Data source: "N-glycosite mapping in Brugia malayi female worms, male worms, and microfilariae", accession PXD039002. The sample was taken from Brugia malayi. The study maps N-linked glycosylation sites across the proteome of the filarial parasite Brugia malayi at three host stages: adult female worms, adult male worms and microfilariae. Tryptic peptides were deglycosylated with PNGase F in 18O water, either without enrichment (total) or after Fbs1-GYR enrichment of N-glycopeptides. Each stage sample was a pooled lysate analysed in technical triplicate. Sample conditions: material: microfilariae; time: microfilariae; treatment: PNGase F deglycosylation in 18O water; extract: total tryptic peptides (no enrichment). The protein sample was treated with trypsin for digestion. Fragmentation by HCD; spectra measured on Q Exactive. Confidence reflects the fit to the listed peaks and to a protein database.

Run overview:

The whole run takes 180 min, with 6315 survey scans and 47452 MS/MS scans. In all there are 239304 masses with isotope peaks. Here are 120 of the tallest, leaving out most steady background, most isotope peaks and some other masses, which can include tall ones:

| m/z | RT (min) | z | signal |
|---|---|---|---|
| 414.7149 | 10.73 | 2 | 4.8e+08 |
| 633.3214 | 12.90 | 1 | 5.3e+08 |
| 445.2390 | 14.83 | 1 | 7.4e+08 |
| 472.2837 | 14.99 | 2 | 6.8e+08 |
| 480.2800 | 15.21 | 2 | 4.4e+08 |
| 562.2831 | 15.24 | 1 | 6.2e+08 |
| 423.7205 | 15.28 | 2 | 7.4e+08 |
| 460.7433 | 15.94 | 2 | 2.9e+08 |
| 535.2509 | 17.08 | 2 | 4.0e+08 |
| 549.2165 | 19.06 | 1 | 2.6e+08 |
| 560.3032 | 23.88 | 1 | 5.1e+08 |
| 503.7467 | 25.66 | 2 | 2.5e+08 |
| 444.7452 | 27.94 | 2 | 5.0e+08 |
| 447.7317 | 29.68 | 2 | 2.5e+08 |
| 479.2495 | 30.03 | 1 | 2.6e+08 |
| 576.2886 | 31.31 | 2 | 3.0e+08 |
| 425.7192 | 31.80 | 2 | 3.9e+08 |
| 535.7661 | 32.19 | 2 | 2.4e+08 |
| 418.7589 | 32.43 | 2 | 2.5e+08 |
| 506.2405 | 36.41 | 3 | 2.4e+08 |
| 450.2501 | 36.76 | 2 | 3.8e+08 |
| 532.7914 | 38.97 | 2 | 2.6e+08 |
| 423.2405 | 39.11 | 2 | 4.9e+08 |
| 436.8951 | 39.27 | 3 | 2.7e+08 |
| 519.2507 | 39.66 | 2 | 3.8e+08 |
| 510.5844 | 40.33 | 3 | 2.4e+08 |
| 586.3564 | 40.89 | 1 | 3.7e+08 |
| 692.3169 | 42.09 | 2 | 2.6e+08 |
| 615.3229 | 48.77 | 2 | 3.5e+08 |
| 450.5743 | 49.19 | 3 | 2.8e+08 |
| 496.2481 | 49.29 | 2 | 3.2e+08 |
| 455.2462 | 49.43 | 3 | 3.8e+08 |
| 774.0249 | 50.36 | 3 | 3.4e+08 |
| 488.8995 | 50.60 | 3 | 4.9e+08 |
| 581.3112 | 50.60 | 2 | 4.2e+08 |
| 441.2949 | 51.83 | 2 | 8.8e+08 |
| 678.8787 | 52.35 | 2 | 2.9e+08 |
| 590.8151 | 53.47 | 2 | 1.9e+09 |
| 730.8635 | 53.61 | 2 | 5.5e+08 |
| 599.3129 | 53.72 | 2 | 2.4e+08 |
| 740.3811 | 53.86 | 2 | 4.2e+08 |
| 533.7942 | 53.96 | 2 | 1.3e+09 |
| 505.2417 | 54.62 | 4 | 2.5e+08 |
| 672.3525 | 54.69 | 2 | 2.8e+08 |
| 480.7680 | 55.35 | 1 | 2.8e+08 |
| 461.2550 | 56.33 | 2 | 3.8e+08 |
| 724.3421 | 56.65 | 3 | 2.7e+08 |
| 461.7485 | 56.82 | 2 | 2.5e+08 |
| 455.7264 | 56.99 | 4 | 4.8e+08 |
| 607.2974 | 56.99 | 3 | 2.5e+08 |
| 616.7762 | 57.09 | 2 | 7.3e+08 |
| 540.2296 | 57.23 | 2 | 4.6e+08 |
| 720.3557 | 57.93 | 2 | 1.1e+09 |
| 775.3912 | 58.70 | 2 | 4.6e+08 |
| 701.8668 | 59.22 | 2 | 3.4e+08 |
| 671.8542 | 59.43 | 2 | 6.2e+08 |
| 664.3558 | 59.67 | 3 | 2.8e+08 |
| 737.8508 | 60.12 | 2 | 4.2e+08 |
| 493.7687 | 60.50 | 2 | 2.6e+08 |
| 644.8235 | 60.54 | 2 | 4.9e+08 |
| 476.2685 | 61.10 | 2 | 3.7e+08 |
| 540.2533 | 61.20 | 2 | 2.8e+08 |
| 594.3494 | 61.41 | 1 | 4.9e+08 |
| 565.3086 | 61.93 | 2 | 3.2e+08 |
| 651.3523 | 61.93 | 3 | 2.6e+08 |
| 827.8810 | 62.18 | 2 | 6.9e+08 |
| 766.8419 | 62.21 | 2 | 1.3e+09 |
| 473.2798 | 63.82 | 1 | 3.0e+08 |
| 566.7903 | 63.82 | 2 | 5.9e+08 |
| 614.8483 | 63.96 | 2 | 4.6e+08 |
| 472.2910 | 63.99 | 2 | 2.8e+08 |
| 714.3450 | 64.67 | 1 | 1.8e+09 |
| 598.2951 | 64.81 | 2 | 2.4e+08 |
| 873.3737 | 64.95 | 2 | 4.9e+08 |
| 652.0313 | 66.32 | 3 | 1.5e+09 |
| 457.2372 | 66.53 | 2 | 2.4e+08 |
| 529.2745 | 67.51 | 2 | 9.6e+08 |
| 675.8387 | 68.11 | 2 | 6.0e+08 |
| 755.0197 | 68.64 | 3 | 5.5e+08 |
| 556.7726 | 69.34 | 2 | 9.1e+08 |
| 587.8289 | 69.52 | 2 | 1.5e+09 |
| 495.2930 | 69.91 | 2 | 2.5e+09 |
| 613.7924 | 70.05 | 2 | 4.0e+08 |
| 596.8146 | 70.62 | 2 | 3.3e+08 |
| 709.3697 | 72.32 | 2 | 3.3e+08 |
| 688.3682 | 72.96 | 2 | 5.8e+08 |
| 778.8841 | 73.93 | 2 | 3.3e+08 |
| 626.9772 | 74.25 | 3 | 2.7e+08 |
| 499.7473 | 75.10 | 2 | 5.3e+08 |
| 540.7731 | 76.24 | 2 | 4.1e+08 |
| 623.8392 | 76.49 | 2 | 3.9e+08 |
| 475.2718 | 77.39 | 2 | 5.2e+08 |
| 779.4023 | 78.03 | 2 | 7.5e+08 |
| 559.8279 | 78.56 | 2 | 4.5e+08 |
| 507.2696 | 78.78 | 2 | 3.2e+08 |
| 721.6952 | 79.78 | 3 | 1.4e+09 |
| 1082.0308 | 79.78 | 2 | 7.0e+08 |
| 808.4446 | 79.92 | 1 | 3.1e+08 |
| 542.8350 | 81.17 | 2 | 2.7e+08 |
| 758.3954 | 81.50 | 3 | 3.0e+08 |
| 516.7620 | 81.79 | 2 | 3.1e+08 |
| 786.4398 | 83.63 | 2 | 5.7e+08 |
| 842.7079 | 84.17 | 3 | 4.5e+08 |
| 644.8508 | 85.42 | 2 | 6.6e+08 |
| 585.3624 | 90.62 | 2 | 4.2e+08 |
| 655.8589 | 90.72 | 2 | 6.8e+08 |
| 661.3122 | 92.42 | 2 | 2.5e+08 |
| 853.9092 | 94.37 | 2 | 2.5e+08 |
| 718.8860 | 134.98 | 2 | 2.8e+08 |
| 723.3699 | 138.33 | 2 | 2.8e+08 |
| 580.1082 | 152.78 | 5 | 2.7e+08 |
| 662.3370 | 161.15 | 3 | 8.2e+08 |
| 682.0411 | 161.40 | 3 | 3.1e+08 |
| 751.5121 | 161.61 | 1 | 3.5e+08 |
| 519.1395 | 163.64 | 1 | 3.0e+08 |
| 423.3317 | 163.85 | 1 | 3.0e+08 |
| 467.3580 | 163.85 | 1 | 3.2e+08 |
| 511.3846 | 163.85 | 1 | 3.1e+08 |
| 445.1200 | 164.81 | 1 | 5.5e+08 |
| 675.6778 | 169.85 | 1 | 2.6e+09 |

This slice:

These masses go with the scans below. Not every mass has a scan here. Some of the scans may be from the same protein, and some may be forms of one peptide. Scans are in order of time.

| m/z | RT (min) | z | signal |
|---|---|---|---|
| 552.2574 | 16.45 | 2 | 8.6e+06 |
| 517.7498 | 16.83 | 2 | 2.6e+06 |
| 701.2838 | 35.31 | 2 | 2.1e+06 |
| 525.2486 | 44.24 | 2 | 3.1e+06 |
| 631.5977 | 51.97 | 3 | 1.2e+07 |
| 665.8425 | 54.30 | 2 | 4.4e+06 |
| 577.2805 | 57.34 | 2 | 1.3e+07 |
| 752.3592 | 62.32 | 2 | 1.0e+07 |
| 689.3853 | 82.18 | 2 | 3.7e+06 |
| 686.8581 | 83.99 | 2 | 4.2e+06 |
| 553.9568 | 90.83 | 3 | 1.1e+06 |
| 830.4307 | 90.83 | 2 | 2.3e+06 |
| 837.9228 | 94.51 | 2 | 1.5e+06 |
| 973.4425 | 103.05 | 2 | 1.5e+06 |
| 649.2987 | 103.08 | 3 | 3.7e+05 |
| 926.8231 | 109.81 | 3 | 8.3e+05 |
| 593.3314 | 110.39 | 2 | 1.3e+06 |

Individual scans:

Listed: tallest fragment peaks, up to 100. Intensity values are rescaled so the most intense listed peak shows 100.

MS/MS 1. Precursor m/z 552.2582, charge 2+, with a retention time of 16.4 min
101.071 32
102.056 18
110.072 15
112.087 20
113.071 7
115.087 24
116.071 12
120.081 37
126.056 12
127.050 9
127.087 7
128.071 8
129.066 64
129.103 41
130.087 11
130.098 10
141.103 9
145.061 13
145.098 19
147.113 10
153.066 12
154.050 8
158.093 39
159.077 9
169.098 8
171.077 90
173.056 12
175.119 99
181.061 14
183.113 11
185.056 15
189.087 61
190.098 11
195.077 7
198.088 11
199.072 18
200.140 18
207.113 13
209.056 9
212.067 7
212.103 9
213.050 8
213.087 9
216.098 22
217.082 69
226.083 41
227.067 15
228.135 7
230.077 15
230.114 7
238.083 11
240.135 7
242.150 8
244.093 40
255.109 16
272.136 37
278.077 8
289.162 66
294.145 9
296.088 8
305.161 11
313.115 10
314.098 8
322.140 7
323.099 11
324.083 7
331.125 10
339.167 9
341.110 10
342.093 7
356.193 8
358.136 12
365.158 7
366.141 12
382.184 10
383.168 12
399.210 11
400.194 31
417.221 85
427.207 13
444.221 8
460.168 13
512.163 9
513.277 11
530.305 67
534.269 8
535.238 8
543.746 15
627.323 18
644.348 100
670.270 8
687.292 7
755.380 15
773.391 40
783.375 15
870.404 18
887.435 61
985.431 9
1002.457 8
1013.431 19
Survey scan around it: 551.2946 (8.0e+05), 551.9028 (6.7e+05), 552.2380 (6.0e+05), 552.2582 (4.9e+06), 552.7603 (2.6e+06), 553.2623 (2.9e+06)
Explained peaks:
101.07  immonium Q
102.06  immonium E
112.09  immonium R-NH3
158.09  y1-NH3
175.12  y1
189.09  a2
199.07  b2-H2O
200.14  int. NL-CO
216.10  int. NE-CO
217.08  b2
226.08  int. NE-H2O
228.14  int. NL
230.08  int. DN
242.15  int. LQ
244.09  int. NE
272.14  y2-NH3
289.16  y2
313.12  b3-H2O
314.10  b3-NH3
331.13  b3
356.19  int. NLQ
358.14  int. NEN
399.21  y3-H2O
400.19  y3-NH3
417.22  y3
444.22  y7++
460.17  b4
513.28  y4-NH3
530.31  y4
543.75  p-NH3++
627.32  y5-NH3
644.35  y5
670.27  b6-NH3
687.29  b6
755.38  y6-H2O
773.39  y6
870.40  y7-NH3
887.44  y7
985.43  y8-NH3
1002.46  y8
Best hit: TDNENLQNR
Posterior probability: 0.99
Source protein: MARVEL domain-containing protein (Bm17681, A0A4E9FLI8)

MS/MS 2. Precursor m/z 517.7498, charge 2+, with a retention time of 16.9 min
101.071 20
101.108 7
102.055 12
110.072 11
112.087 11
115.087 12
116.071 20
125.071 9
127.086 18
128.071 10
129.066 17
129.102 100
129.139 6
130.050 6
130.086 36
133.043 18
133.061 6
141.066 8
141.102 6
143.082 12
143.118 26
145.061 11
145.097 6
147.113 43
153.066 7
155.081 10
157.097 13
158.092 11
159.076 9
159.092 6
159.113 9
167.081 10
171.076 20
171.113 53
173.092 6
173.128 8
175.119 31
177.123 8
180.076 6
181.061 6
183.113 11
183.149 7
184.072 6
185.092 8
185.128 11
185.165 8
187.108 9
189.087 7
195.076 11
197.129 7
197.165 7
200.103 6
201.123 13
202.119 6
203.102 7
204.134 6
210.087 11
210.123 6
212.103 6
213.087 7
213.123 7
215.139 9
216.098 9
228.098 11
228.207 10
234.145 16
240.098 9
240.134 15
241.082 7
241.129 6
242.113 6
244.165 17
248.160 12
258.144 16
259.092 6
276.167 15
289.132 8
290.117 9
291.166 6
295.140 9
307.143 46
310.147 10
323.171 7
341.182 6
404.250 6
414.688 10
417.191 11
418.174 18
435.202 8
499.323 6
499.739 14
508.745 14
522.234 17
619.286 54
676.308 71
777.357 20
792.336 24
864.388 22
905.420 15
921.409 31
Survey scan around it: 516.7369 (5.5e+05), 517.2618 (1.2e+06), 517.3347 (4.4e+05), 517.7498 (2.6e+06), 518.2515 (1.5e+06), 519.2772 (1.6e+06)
Explained peaks:
101.07  immonium Q
101.11  immonium K
129.10  y1-H2O
130.09  y1-NH3
133.04  immonium C(cam)
143.12  a2
147.11  y1
171.11  b2
240.13  b3-H2O
242.11  int. GPS
258.14  b3
289.13  y2-H2O
290.12  y2-NH3
307.14  y2
310.15  y5++
341.18  b4-H2O
417.19  y3-H2O
418.17  y3-NH3
435.20  y3
508.75  p-H2O++
522.23  y4
619.29  y5
676.31  y6
777.36  y7
864.39  y8
921.41  y9
Best hit: LGSTGPSQC[+57.0215]K
Posterior probability: 0.99
Source protein: GCC2 and GCC3 family protein (Bma-clec-78, A0A4E9EU22)

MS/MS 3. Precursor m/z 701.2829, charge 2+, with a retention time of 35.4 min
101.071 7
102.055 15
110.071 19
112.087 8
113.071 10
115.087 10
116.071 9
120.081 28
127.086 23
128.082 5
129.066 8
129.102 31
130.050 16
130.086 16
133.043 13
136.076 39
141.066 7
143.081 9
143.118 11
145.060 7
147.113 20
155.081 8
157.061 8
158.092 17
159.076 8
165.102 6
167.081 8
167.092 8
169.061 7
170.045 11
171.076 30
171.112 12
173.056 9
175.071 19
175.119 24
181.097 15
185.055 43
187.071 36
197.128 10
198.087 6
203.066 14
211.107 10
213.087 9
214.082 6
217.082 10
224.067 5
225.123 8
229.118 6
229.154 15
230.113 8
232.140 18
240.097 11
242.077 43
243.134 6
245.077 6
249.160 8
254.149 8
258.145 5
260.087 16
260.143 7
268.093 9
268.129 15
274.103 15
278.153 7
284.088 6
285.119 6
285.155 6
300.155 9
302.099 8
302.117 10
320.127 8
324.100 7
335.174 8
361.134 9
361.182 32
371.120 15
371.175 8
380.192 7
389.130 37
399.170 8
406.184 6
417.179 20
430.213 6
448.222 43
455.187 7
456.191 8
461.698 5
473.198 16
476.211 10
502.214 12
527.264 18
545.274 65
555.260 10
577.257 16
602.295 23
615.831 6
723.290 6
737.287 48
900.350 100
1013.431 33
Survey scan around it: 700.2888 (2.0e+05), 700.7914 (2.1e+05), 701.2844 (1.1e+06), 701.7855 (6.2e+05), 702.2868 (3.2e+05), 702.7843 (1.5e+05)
Explained peaks:
102.06  immonium E
112.09  immonium R-NH3
133.04  immonium C(cam)
136.08  immonium Y
158.09  y1-NH3
175.07  a2
175.12  y1
185.06  b2-H2O
203.07  b2
232.14  y2
242.08  b3-H2O
260.09  b3
274.10  int. SGE
284.09  int. DEG-H2O
300.16  int. GEI
302.10  int. DEG
361.13  a4
361.18  y3
371.12  b4-H2O
389.13  b4
476.21  y4
502.21  b5
577.26  y5
737.29  y6
900.35  y7
1013.43  y8
Best hit: DSGEIYC[+57.0215]TDEGR
Posterior probability: 0.99
Source protein: GCC2 and GCC3 family protein (Bma-clec-78, A0A4E9EU22)

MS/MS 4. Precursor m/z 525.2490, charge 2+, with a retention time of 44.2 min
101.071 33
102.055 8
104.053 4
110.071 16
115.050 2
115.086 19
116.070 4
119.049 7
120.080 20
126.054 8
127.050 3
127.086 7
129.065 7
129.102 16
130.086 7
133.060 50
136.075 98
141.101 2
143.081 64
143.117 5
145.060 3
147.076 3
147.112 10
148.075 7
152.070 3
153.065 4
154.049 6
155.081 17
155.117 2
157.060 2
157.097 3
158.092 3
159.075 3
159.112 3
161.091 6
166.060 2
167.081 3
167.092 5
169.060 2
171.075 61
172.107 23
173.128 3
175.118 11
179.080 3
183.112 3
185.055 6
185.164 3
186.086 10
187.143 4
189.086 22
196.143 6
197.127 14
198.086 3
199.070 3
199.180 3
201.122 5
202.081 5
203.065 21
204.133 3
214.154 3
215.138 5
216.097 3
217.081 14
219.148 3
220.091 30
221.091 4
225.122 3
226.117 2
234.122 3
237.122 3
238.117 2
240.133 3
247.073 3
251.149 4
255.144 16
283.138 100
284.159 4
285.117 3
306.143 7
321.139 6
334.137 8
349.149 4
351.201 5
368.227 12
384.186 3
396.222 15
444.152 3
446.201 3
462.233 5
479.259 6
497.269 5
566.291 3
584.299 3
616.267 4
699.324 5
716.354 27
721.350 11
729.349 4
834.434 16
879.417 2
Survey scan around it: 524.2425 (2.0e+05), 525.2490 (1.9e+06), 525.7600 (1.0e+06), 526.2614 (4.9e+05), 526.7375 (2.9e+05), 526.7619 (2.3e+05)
Explained peaks: -
Best hit: no peptide assigned

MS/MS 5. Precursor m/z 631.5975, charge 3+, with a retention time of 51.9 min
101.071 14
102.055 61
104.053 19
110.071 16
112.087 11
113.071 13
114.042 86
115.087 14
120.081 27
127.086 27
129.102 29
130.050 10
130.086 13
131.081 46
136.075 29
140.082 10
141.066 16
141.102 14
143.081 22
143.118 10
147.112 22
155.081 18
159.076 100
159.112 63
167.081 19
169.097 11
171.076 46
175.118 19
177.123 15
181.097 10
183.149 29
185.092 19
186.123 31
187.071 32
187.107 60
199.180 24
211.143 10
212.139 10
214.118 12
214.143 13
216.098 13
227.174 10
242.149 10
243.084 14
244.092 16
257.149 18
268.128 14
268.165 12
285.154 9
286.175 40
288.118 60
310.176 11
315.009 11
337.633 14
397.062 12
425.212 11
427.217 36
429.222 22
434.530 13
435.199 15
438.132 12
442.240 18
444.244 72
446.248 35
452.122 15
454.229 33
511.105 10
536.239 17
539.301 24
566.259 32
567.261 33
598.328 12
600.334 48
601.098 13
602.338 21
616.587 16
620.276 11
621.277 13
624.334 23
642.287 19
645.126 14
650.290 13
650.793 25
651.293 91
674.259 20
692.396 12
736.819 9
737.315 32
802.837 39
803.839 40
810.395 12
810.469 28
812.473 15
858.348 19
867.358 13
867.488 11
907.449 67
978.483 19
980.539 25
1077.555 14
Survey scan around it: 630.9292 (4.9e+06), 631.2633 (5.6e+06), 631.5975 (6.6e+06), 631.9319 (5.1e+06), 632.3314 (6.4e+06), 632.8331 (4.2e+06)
Explained peaks: -
Best hit: unknown

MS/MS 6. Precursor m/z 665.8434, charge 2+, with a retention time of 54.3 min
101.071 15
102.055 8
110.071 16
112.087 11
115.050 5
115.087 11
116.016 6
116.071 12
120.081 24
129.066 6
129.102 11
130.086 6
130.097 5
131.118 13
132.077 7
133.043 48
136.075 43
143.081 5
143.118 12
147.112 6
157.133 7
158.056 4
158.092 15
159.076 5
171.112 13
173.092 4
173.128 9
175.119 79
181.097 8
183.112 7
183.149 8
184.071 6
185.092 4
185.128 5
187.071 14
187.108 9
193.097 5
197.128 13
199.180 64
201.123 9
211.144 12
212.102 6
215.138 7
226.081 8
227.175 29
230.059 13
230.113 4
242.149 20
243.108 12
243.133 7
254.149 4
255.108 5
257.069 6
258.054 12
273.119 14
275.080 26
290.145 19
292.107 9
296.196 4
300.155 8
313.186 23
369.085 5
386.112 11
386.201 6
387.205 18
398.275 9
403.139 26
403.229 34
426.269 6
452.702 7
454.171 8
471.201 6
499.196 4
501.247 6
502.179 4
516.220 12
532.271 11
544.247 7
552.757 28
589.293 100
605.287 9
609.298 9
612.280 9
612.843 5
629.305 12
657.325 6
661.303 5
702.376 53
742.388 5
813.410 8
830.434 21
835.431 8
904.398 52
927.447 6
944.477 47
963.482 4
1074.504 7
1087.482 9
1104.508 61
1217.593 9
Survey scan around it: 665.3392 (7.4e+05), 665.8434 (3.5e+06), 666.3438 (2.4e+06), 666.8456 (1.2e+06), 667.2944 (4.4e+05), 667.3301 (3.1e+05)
Explained peaks:
101.07  immonium Q
102.06  immonium E
112.09  immonium R-NH3
133.04  immonium C(cam)
143.12  int. IG-CO
158.09  y1-NH3
159.08  int. GE-CO
171.11  int. IG
175.12  y1
187.07  int. GE
199.18  a2
215.14  int. EI-CO
227.18  b2
242.15  int. QI
243.11  int. NQ
243.13  int. EI
273.12  y2-NH3
275.08  int. C[+57.0215]N
290.15  y2
300.16  int. IGE
386.20  y3-NH3
387.21  b3
403.14  int. C[+57.0215]NQ
403.23  y3
501.25  b4
516.22  int. LC[+57.0215]NQ
532.27  y4
544.25  y9-NH3++
552.76  y9++
589.29  y5
609.30  y10++
612.28  b5-NH3
629.31  b5
657.33  p-NH3++
702.38  y6
742.39  b6
813.41  y7-NH3
830.43  y7
927.45  y8-NH3
944.48  y8
1087.48  y9-NH3
1104.51  y9
1217.59  y10
Best hit: ILC[+57.0215]NQIGEIDR
Posterior probability: 0.99
Source protein: Sugar phosphate phosphatase (Bm3723, A0A0H5S7J4)

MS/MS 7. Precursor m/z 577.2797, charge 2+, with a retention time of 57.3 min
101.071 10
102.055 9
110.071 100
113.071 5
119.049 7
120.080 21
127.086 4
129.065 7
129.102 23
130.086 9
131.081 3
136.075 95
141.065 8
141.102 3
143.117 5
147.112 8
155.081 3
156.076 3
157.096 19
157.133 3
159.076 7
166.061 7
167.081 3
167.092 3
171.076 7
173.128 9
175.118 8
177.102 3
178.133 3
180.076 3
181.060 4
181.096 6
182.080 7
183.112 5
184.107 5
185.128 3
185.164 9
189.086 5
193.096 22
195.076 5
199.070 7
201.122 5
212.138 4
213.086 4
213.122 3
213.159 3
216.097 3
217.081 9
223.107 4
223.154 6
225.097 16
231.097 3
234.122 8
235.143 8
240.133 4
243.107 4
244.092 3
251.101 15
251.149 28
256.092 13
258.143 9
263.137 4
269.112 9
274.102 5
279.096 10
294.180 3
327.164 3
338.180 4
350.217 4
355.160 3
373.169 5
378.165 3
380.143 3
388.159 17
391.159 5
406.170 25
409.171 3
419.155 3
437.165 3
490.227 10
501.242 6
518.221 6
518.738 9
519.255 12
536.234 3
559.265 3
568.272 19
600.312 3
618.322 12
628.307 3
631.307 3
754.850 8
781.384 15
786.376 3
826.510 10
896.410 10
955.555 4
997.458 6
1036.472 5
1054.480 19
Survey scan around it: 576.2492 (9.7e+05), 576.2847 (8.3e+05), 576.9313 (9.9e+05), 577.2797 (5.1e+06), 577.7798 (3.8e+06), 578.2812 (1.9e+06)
Explained peaks: -
Best hit: none found

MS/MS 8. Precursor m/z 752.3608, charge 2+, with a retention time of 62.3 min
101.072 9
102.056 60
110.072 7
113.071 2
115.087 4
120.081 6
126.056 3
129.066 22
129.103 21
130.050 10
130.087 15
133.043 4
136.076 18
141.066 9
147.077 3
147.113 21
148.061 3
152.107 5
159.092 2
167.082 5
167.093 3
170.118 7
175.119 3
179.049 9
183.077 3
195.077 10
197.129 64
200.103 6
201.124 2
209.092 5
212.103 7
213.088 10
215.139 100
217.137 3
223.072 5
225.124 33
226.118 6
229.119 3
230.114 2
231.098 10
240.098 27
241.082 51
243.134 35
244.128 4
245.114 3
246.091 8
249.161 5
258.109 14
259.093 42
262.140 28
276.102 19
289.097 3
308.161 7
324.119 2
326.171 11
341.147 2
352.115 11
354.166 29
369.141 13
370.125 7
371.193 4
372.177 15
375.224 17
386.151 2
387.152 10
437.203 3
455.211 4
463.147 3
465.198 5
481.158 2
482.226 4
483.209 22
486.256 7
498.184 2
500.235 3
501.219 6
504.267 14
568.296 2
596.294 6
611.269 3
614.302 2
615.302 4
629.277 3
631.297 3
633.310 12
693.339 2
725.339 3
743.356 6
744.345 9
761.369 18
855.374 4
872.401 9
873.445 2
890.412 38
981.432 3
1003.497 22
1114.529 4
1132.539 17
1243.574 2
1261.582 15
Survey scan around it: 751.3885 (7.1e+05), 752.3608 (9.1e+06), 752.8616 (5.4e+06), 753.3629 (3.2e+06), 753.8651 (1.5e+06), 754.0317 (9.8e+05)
Explained peaks:
101.07  immonium Q
102.06  a1
129.10  y1-H2O
130.09  y1-NH3
147.11  y1
201.12  int. LD-CO
215.14  a2
225.12  b2-H2O
229.12  int. LD
230.11  int. EQ-CO
231.10  int. EE-CO
240.10  int. EQ-H2O
241.08  int. EE-H2O
243.13  b2
244.13  y2-H2O
245.11  y2-NH3
258.11  int. EQ
259.09  int. EE
262.14  y2
354.17  b3-H2O
369.14  int. EQE-H2O
371.19  int. LEQ
372.18  b3
375.22  y3
387.15  int. EQE
483.21  b4-H2O
486.26  y4-H2O
500.24  int. ELEQ
501.22  b4
504.27  y4
596.29  b5-H2O
614.30  b5
615.30  y5-H2O
631.30  y10++
633.31  y5
725.34  b6-H2O
744.35  y6-NH3
761.37  y6
872.40  y7-H2O
890.41  y7
1003.50  y8
1114.53  y9-H2O
1132.54  y9
1243.57  y10-H2O
1261.58  y10
Best hit: ELEELEQEELDK
Posterior probability: 0.90
Source protein: Bm2970 (bma-vps-32.1, A0A0K0J890)

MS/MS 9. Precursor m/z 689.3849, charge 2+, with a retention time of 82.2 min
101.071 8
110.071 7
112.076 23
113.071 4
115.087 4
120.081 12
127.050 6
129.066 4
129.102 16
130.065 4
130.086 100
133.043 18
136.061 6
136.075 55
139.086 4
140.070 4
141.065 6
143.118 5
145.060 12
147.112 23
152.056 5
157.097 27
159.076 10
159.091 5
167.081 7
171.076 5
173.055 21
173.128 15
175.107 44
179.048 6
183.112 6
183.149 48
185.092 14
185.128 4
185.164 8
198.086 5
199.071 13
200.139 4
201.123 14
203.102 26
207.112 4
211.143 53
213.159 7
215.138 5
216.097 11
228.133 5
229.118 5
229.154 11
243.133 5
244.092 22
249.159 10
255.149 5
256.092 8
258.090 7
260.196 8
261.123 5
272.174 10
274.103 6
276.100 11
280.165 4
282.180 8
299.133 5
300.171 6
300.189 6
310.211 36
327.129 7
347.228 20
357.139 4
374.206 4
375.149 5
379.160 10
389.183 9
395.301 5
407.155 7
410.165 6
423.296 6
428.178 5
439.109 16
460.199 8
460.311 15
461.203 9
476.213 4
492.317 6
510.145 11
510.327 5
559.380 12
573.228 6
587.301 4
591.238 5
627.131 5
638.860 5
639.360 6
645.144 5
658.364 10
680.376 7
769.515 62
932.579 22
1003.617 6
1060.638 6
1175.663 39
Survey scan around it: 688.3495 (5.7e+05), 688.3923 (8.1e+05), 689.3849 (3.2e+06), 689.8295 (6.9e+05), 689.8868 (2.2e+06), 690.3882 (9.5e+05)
Explained peaks:
129.10  y1-H2O
130.09  y1-NH3
136.08  immonium Y
147.11  y1
175.11  a2
185.09  b2-H2O
203.10  b2
244.09  int. N[+0.9840]GA
256.09  int. TN[+0.9840]G-H2O
260.20  y2
274.10  int. TN[+0.9840]G
282.18  int. VIS-H2O
300.19  int. VIS
310.21  int. PIV
347.23  y3
357.14  b4-H2O
374.21  int. YPI
375.15  b4
389.18  int. GAYP
407.16  int. N[+0.9840]GAY
423.30  int. PIVI
428.18  b5-H2O
460.31  y4
510.33  int. PIVIS
559.38  y5
591.24  b6-H2O
638.86  y12++
639.36  y12++ iso1
680.38  p-H2O++
769.52  y7
932.58  y8
1003.62  y9
1060.64  y10
1175.66  y11
Best hit: TTN[+0.9840]GAYPIVISLK
Posterior probability: 0.98
Source protein: GCC2 and GCC3 family protein (Bma-clec-78, A0A4E9EU22)

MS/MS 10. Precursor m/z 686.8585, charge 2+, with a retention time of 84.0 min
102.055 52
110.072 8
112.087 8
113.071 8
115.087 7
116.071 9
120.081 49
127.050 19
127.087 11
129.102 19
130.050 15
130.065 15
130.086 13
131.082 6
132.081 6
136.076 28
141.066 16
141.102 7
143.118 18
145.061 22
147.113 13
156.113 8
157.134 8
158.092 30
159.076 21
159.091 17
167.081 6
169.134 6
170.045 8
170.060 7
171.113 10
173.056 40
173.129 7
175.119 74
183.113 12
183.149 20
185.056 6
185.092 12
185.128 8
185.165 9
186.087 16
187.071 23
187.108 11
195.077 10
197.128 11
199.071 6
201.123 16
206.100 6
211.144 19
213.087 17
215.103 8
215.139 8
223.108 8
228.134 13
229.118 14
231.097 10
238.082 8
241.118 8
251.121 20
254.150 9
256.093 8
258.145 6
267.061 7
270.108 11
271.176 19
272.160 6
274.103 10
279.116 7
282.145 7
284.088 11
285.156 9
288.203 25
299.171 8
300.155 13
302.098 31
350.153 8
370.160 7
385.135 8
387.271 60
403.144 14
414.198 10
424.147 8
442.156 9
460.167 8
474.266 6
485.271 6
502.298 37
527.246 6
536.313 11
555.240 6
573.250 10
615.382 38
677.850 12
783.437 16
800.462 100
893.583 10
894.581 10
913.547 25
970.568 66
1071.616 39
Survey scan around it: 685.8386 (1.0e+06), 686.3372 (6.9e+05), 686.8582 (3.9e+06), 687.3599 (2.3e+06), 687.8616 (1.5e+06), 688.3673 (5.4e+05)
Explained peaks:
102.06  immonium E
112.09  immonium R-NH3
131.08  int. TG-CO
141.07  int. TG-H2O
143.12  int. GL-CO
145.06  a2
157.13  int. AL-CO
158.09  y1-NH3
159.08  int. TG
171.11  int. GL
173.06  b2
175.12  y1
185.13  int. AL
186.09  int. NA
187.07  int. GE
187.11  int. DV-CO
201.12  int. LD-CO
213.09  int. ET-H2O
215.10  int. DV
228.13  int. LN
229.12  int. LD
231.10  int. ET
254.15  int. TGL-H2O
271.18  y2-NH3
272.16  int. TGL
274.10  a3
284.09  b3-H2O
285.16  int. GLN
288.20  y2
299.17  int. LNA
300.16  int. ALD
302.10  b3
385.14  b4-H2O
387.27  y3
403.14  b4
414.20  int. NALD
442.16  b5-H2O
460.17  b5
485.27  y4-NH3
502.30  y4
536.31  y10++
555.24  b6-H2O
573.25  b6
615.38  y5
677.85  p-H2O++
783.44  y7-NH3
800.46  y7
913.55  y8
970.57  y9
1071.62  y10
Best hit: DGETGLNALDVIR
Posterior probability: 0.99
Source protein: GCC2 and GCC3 family protein (Bma-clec-78, A0A4E9EU22)

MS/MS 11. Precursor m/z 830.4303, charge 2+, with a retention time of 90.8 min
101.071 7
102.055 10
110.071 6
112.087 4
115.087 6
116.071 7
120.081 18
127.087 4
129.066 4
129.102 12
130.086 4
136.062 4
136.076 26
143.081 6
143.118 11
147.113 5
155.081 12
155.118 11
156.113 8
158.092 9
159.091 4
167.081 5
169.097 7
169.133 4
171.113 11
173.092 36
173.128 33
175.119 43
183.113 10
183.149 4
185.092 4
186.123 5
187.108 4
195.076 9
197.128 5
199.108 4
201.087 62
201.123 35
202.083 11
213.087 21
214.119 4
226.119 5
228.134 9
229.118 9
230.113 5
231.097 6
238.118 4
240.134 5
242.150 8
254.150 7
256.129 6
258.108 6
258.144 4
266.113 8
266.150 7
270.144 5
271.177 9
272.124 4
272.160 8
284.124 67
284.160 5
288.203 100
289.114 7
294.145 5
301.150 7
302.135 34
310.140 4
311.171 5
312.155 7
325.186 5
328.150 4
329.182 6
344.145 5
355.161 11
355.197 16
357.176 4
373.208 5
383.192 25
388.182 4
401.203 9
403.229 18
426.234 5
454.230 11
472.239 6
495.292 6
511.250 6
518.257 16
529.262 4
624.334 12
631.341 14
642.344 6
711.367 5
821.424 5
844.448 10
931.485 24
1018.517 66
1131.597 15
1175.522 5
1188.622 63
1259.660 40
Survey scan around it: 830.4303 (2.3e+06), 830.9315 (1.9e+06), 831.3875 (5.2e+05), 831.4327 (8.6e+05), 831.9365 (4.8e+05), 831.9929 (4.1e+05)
Explained peaks:
101.07  int. AG-CO
102.06  immonium E
112.09  immonium R-NH3
129.07  int. AG
143.12  int. VA-CO
158.09  y1-NH3
171.11  int. VA
173.09  a2
173.13  int. TV-CO
175.12  y1
183.11  int. TV-H2O
186.12  int. NV-CO
201.09  b2
201.12  int. TV
202.08  int. SN
213.09  int. ET-H2O
214.12  int. NV
228.13  int. VAG
229.12  int. ID
231.10  int. ET
240.13  int. GLS-H2O
242.15  int. AGL
254.15  int. TVA-H2O
258.14  int. GLS
271.18  y2-NH3
272.16  int. TVA
284.12  b3-H2O
288.20  y2
289.11  int. SSN
301.15  int. SNV
302.14  b3
329.18  int. TVAG
344.15  int. IDD
373.21  a4
383.19  b4-H2O
388.18  int. SSNV
401.20  b4
403.23  y3
454.23  b5-H2O
472.24  b5
511.25  b6-H2O
518.26  y4
529.26  b6
624.33  b7-H2O
631.34  y5
642.34  b7
711.37  b8-H2O
821.42  p-H2O++
844.45  y7
931.49  y8
1018.52  y9
1131.60  y10
1188.62  y11
1259.66  y12
Best hit: AETVAGLSSNVIDDLR
Posterior probability: 0.99
Source protein: Sugar phosphate phosphatase (Bm3723, A0A0H5S7J4)

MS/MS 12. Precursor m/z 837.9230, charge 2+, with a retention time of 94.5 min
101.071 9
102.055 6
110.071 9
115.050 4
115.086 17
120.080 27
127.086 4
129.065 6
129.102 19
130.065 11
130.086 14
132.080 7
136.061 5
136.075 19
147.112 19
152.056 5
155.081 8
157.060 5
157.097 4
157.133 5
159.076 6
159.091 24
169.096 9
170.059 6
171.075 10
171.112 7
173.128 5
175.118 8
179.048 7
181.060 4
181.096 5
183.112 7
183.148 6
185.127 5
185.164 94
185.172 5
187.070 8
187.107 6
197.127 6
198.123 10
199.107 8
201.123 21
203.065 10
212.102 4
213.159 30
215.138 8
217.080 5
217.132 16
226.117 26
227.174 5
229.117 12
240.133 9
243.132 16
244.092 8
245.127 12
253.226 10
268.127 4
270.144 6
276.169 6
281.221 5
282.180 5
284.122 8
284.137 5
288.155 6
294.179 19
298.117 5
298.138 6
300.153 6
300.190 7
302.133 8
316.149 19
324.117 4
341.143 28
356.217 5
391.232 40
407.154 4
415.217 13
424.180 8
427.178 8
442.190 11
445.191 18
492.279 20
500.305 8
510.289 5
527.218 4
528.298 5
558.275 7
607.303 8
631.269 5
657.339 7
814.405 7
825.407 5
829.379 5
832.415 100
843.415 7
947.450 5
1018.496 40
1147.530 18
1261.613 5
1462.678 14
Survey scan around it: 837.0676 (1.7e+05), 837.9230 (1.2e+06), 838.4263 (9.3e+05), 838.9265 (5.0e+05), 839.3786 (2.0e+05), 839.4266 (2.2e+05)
Explained peaks:
101.07  immonium Q
102.06  immonium E
120.08  immonium F
129.10  y1-H2O
130.09  y1-NH3
147.11  y1
159.09  immonium W
169.10  int. VS-H2O
171.11  int. TP-CO
181.10  int. TP-H2O
185.16  a2
187.11  int. VS
198.12  int. PQ-CO
199.11  int. TP
201.12  int. DL-CO
203.07  int. SD
213.16  b2
215.14  int. LE-CO
217.08  int. DT
217.13  int. PF-CO
226.12  int. PQ
229.12  int. DL
243.13  int. LE
244.09  int. QD
245.13  int. PF
276.17  y2-H2O
282.18  b3-H2O
284.12  int. VSD-H2O
284.14  int. WP
294.18  y2
298.14  int. SDL-H2O
300.19  b3
302.13  int. VSD
316.15  int. SDL
341.14  int. PQD
391.23  y3
415.22  b4
442.19  int. PQDT
445.19  int. SDLE
492.28  y4
500.31  a5
510.29  b5-H2O
527.22  int. WPQD
528.30  b5
607.30  y5
657.34  b6
814.41  y7-H2O
825.41  b7-H2O
832.42  y7
843.42  b7
1018.50  y8
1147.53  y9
1462.68  y12
Best hit: LVSDLEWPQDTPFK
Posterior probability: 0.99
Source protein: Sugar phosphate phosphatase (Bm3723, A0A0H5S7J4)

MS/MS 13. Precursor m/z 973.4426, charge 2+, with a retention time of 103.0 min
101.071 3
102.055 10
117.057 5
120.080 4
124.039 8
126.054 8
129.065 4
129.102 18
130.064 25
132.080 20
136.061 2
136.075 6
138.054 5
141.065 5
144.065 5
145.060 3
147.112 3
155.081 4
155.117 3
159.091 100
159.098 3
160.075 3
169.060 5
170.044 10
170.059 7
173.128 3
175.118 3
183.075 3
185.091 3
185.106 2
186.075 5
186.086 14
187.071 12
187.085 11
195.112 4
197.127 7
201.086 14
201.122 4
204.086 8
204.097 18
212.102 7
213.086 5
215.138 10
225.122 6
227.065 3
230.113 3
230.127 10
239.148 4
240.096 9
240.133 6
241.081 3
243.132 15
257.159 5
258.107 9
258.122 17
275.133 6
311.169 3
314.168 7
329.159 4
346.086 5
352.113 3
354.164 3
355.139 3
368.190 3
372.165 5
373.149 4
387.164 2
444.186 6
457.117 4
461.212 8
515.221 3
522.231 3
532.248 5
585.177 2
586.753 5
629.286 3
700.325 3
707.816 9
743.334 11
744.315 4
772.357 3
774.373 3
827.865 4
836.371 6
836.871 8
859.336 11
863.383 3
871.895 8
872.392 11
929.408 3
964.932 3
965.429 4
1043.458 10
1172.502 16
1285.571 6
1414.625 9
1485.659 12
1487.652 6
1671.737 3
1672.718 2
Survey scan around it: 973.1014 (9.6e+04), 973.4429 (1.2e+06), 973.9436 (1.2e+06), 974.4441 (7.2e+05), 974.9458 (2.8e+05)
Explained peaks:
101.07  immonium Q
102.06  immonium E
159.09  immonium W
183.08  int. AE-H2O
186.09  y2-H2O
187.07  y2-NH3
201.09  int. AE
204.10  y2
215.14  int. EL-CO
225.12  int. EL-H2O
230.13  int. AW-CO
239.15  b2-H2O
240.13  b2-NH3
243.13  int. EL
257.16  b2
258.11  y3-NH3
258.12  int. AW
275.13  y3
314.17  int. LAE
329.16  int. AWA
346.09  int. DDD
368.19  b3-NH3
372.17  int. WAN
387.16  int. EAW
444.19  y4-NH3
461.21  y4
515.22  y5-NH3
522.23  b9++
532.25  y5
586.75  b10++
629.29  b5
707.82  b12++
743.33  b13++
744.32  b6
774.37  y7
827.87  b14-NH3++
836.37  b14++
836.87  b14++ iso1
859.34  b7
863.38  b15-NH3++
871.90  b15++
872.39  b15++ iso1
1043.46  b9
1172.50  b10
1285.57  b11
1414.63  b12
1485.66  b13
1671.74  b14
Best hit: KQQEDDDLAELEAWANA
Posterior probability: 0.99
Source protein: Bm2970 (bma-vps-32.1, A0A0K0J890)

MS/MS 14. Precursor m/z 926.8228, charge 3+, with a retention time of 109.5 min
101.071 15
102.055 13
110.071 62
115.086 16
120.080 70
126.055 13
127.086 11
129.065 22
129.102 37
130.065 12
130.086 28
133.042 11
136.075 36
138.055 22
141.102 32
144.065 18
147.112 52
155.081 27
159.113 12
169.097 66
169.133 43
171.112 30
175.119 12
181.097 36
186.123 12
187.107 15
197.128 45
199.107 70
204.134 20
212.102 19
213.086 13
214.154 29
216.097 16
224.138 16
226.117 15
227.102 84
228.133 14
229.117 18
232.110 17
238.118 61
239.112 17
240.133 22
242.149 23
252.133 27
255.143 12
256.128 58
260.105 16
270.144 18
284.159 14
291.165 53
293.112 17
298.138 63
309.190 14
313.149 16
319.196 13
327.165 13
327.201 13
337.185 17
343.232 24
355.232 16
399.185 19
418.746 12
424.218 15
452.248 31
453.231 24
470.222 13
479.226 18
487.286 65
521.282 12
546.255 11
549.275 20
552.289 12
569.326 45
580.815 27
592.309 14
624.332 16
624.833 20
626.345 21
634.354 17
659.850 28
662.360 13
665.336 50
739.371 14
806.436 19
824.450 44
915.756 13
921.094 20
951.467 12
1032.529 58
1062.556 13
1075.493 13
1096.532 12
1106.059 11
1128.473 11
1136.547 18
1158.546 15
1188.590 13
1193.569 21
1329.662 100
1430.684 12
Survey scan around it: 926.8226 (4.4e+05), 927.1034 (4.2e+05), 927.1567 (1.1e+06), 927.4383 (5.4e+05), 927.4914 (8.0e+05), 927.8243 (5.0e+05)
Explained peaks:
101.07  a1
102.06  immonium E
120.08  immonium F
129.10  y1-H2O
130.09  y1-NH3
147.11  y1
186.12  y2-H2O
187.11  y2-NH3
204.13  y2
214.15  a2
224.14  b2-H2O
238.12  int. GPT-H2O
242.15  b2
252.13  int. TPA-H2O
256.13  int. GPT
270.14  int. TPA
284.16  int. PVS
291.17  y3
298.14  int. PEA
355.23  b3
399.19  int. EAPT
452.25  b4-H2O
453.23  b4-NH3
487.29  y5
546.26  int. PTAEF
552.29  y11++
569.33  b5
626.35  b6
634.35  y6
665.34  y13++
806.44  b8-H2O
824.45  b8
1032.53  y10
1329.66  y13
Best hit: QLLDVGPTPASVSALPEAPTAEFPVSGK
Posterior probability: 0.90
Source protein: Bm2970 (bma-vps-32.1, A0A0K0J890)

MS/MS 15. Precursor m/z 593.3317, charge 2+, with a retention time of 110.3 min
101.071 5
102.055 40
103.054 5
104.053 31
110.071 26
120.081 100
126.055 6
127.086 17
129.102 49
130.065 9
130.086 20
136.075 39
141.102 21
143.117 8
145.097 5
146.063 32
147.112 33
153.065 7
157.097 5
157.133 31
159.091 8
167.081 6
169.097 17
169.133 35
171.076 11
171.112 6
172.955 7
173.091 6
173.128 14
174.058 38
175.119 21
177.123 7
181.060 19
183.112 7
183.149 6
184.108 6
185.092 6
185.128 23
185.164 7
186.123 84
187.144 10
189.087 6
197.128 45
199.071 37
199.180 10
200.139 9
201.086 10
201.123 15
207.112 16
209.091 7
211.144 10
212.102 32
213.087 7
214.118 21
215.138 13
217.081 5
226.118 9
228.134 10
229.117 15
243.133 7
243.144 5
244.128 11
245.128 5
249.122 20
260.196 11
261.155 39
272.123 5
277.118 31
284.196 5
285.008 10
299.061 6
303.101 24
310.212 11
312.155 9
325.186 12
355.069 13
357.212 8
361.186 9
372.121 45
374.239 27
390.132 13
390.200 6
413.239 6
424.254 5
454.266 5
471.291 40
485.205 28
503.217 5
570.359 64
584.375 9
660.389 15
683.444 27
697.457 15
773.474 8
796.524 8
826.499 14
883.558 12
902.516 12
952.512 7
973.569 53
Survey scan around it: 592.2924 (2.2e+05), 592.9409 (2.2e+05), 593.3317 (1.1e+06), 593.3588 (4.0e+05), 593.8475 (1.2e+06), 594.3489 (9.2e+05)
Explained peaks:
102.06  immonium E
104.05  immonium M
129.10  y1-H2O
130.09  y1-NH3
146.06  a1
147.11  y1
174.06  b1
243.14  y2-H2O
244.13  y2-NH3
261.16  y2
303.10  b2
310.21  int. IPV
357.21  y3-NH3
372.12  b3-H2O
374.24  y3
390.13  b3
424.25  int. PVIN
485.21  b4-H2O
503.22  b4
570.36  y5
683.44  y6
796.52  y7
883.56  y8
Best hit: [+42.0106]-MESLIPVINK
Posterior probability: 0.98
Source protein: dynamin GTPase (Bma-drp-1, A0A1I9G0N1)
Likely co-fragmented peptide: NVFEILPNLK/2 at m/z 593.84, with b2 214.12, y2 260.20, b3 361.19, y4 471.29, y5 584.38, y6 697.46, y7 826.50, y8 973.57

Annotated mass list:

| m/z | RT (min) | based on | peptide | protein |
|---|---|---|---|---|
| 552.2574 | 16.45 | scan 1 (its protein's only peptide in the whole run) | TDNENLQNR | MARVEL domain-containing protein (A0A4E9FLI8) (rests on one peptide) |
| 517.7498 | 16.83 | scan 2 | LGSTGPSQC[+57.0215]K | Bma-clec-78 |
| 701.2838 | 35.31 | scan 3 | DSGEIYC[+57.0215]TDEGR | Bma-clec-78 |
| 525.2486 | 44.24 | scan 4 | unknown | - |
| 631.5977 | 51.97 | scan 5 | unknown | - |
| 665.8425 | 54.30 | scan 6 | ILC[+57.0215]NQIGEIDR | Sugar phosphate phosphatase (A0A0H5S7J4) |
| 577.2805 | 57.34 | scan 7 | unknown | - |
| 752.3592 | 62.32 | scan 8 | ELEELEQEELDK | bma-vps-32.1 |
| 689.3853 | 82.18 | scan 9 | TTN[+0.9840]GAYPIVISLK | Bma-clec-78 |
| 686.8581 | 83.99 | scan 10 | DGETGLNALDVIR | Bma-clec-78 |
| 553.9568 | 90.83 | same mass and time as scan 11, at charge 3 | AETVAGLSSNVIDDLR | Sugar phosphate phosphatase (A0A0H5S7J4) |
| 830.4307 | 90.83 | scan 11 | AETVAGLSSNVIDDLR | Sugar phosphate phosphatase (A0A0H5S7J4) |
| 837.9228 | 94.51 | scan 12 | LVSDLEWPQDTPFK | Sugar phosphate phosphatase (A0A0H5S7J4) |
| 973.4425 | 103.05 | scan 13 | KQQEDDDLAELEAWANA | bma-vps-32.1 |
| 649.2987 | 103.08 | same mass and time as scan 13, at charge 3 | KQQEDDDLAELEAWANA | bma-vps-32.1 |
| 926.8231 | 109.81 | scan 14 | QLLDVGPTPASVSALPEAPTAEFPVSGK | bma-vps-32.1 |
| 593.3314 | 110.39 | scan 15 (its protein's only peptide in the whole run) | [+42.0106]-MESLIPVINK | Bma-drp-1 (rests on one peptide) |

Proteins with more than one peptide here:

- Scans 2, 3, 9 and 10: 4 peptides of GCC2 and GCC3 family protein (Bma-clec-78, A0A4E9EU22). These scans cover residues 729-740, 966-978, 1094-1106 and 2029-2038 of its 3579 residues.
- Scans 6, 11 and 12: 3 peptides of Sugar phosphate phosphatase (Bm3723, A0A0H5S7J4). These scans cover residues 217-227, 362-375 and 394-409 of its 431 residues.
- Scans 8, 13 and 14: 3 peptides of Bm2970 (bma-vps-32.1, A0A0K0J890). These scans cover residues 166-205 and 211-227 of its 227 residues.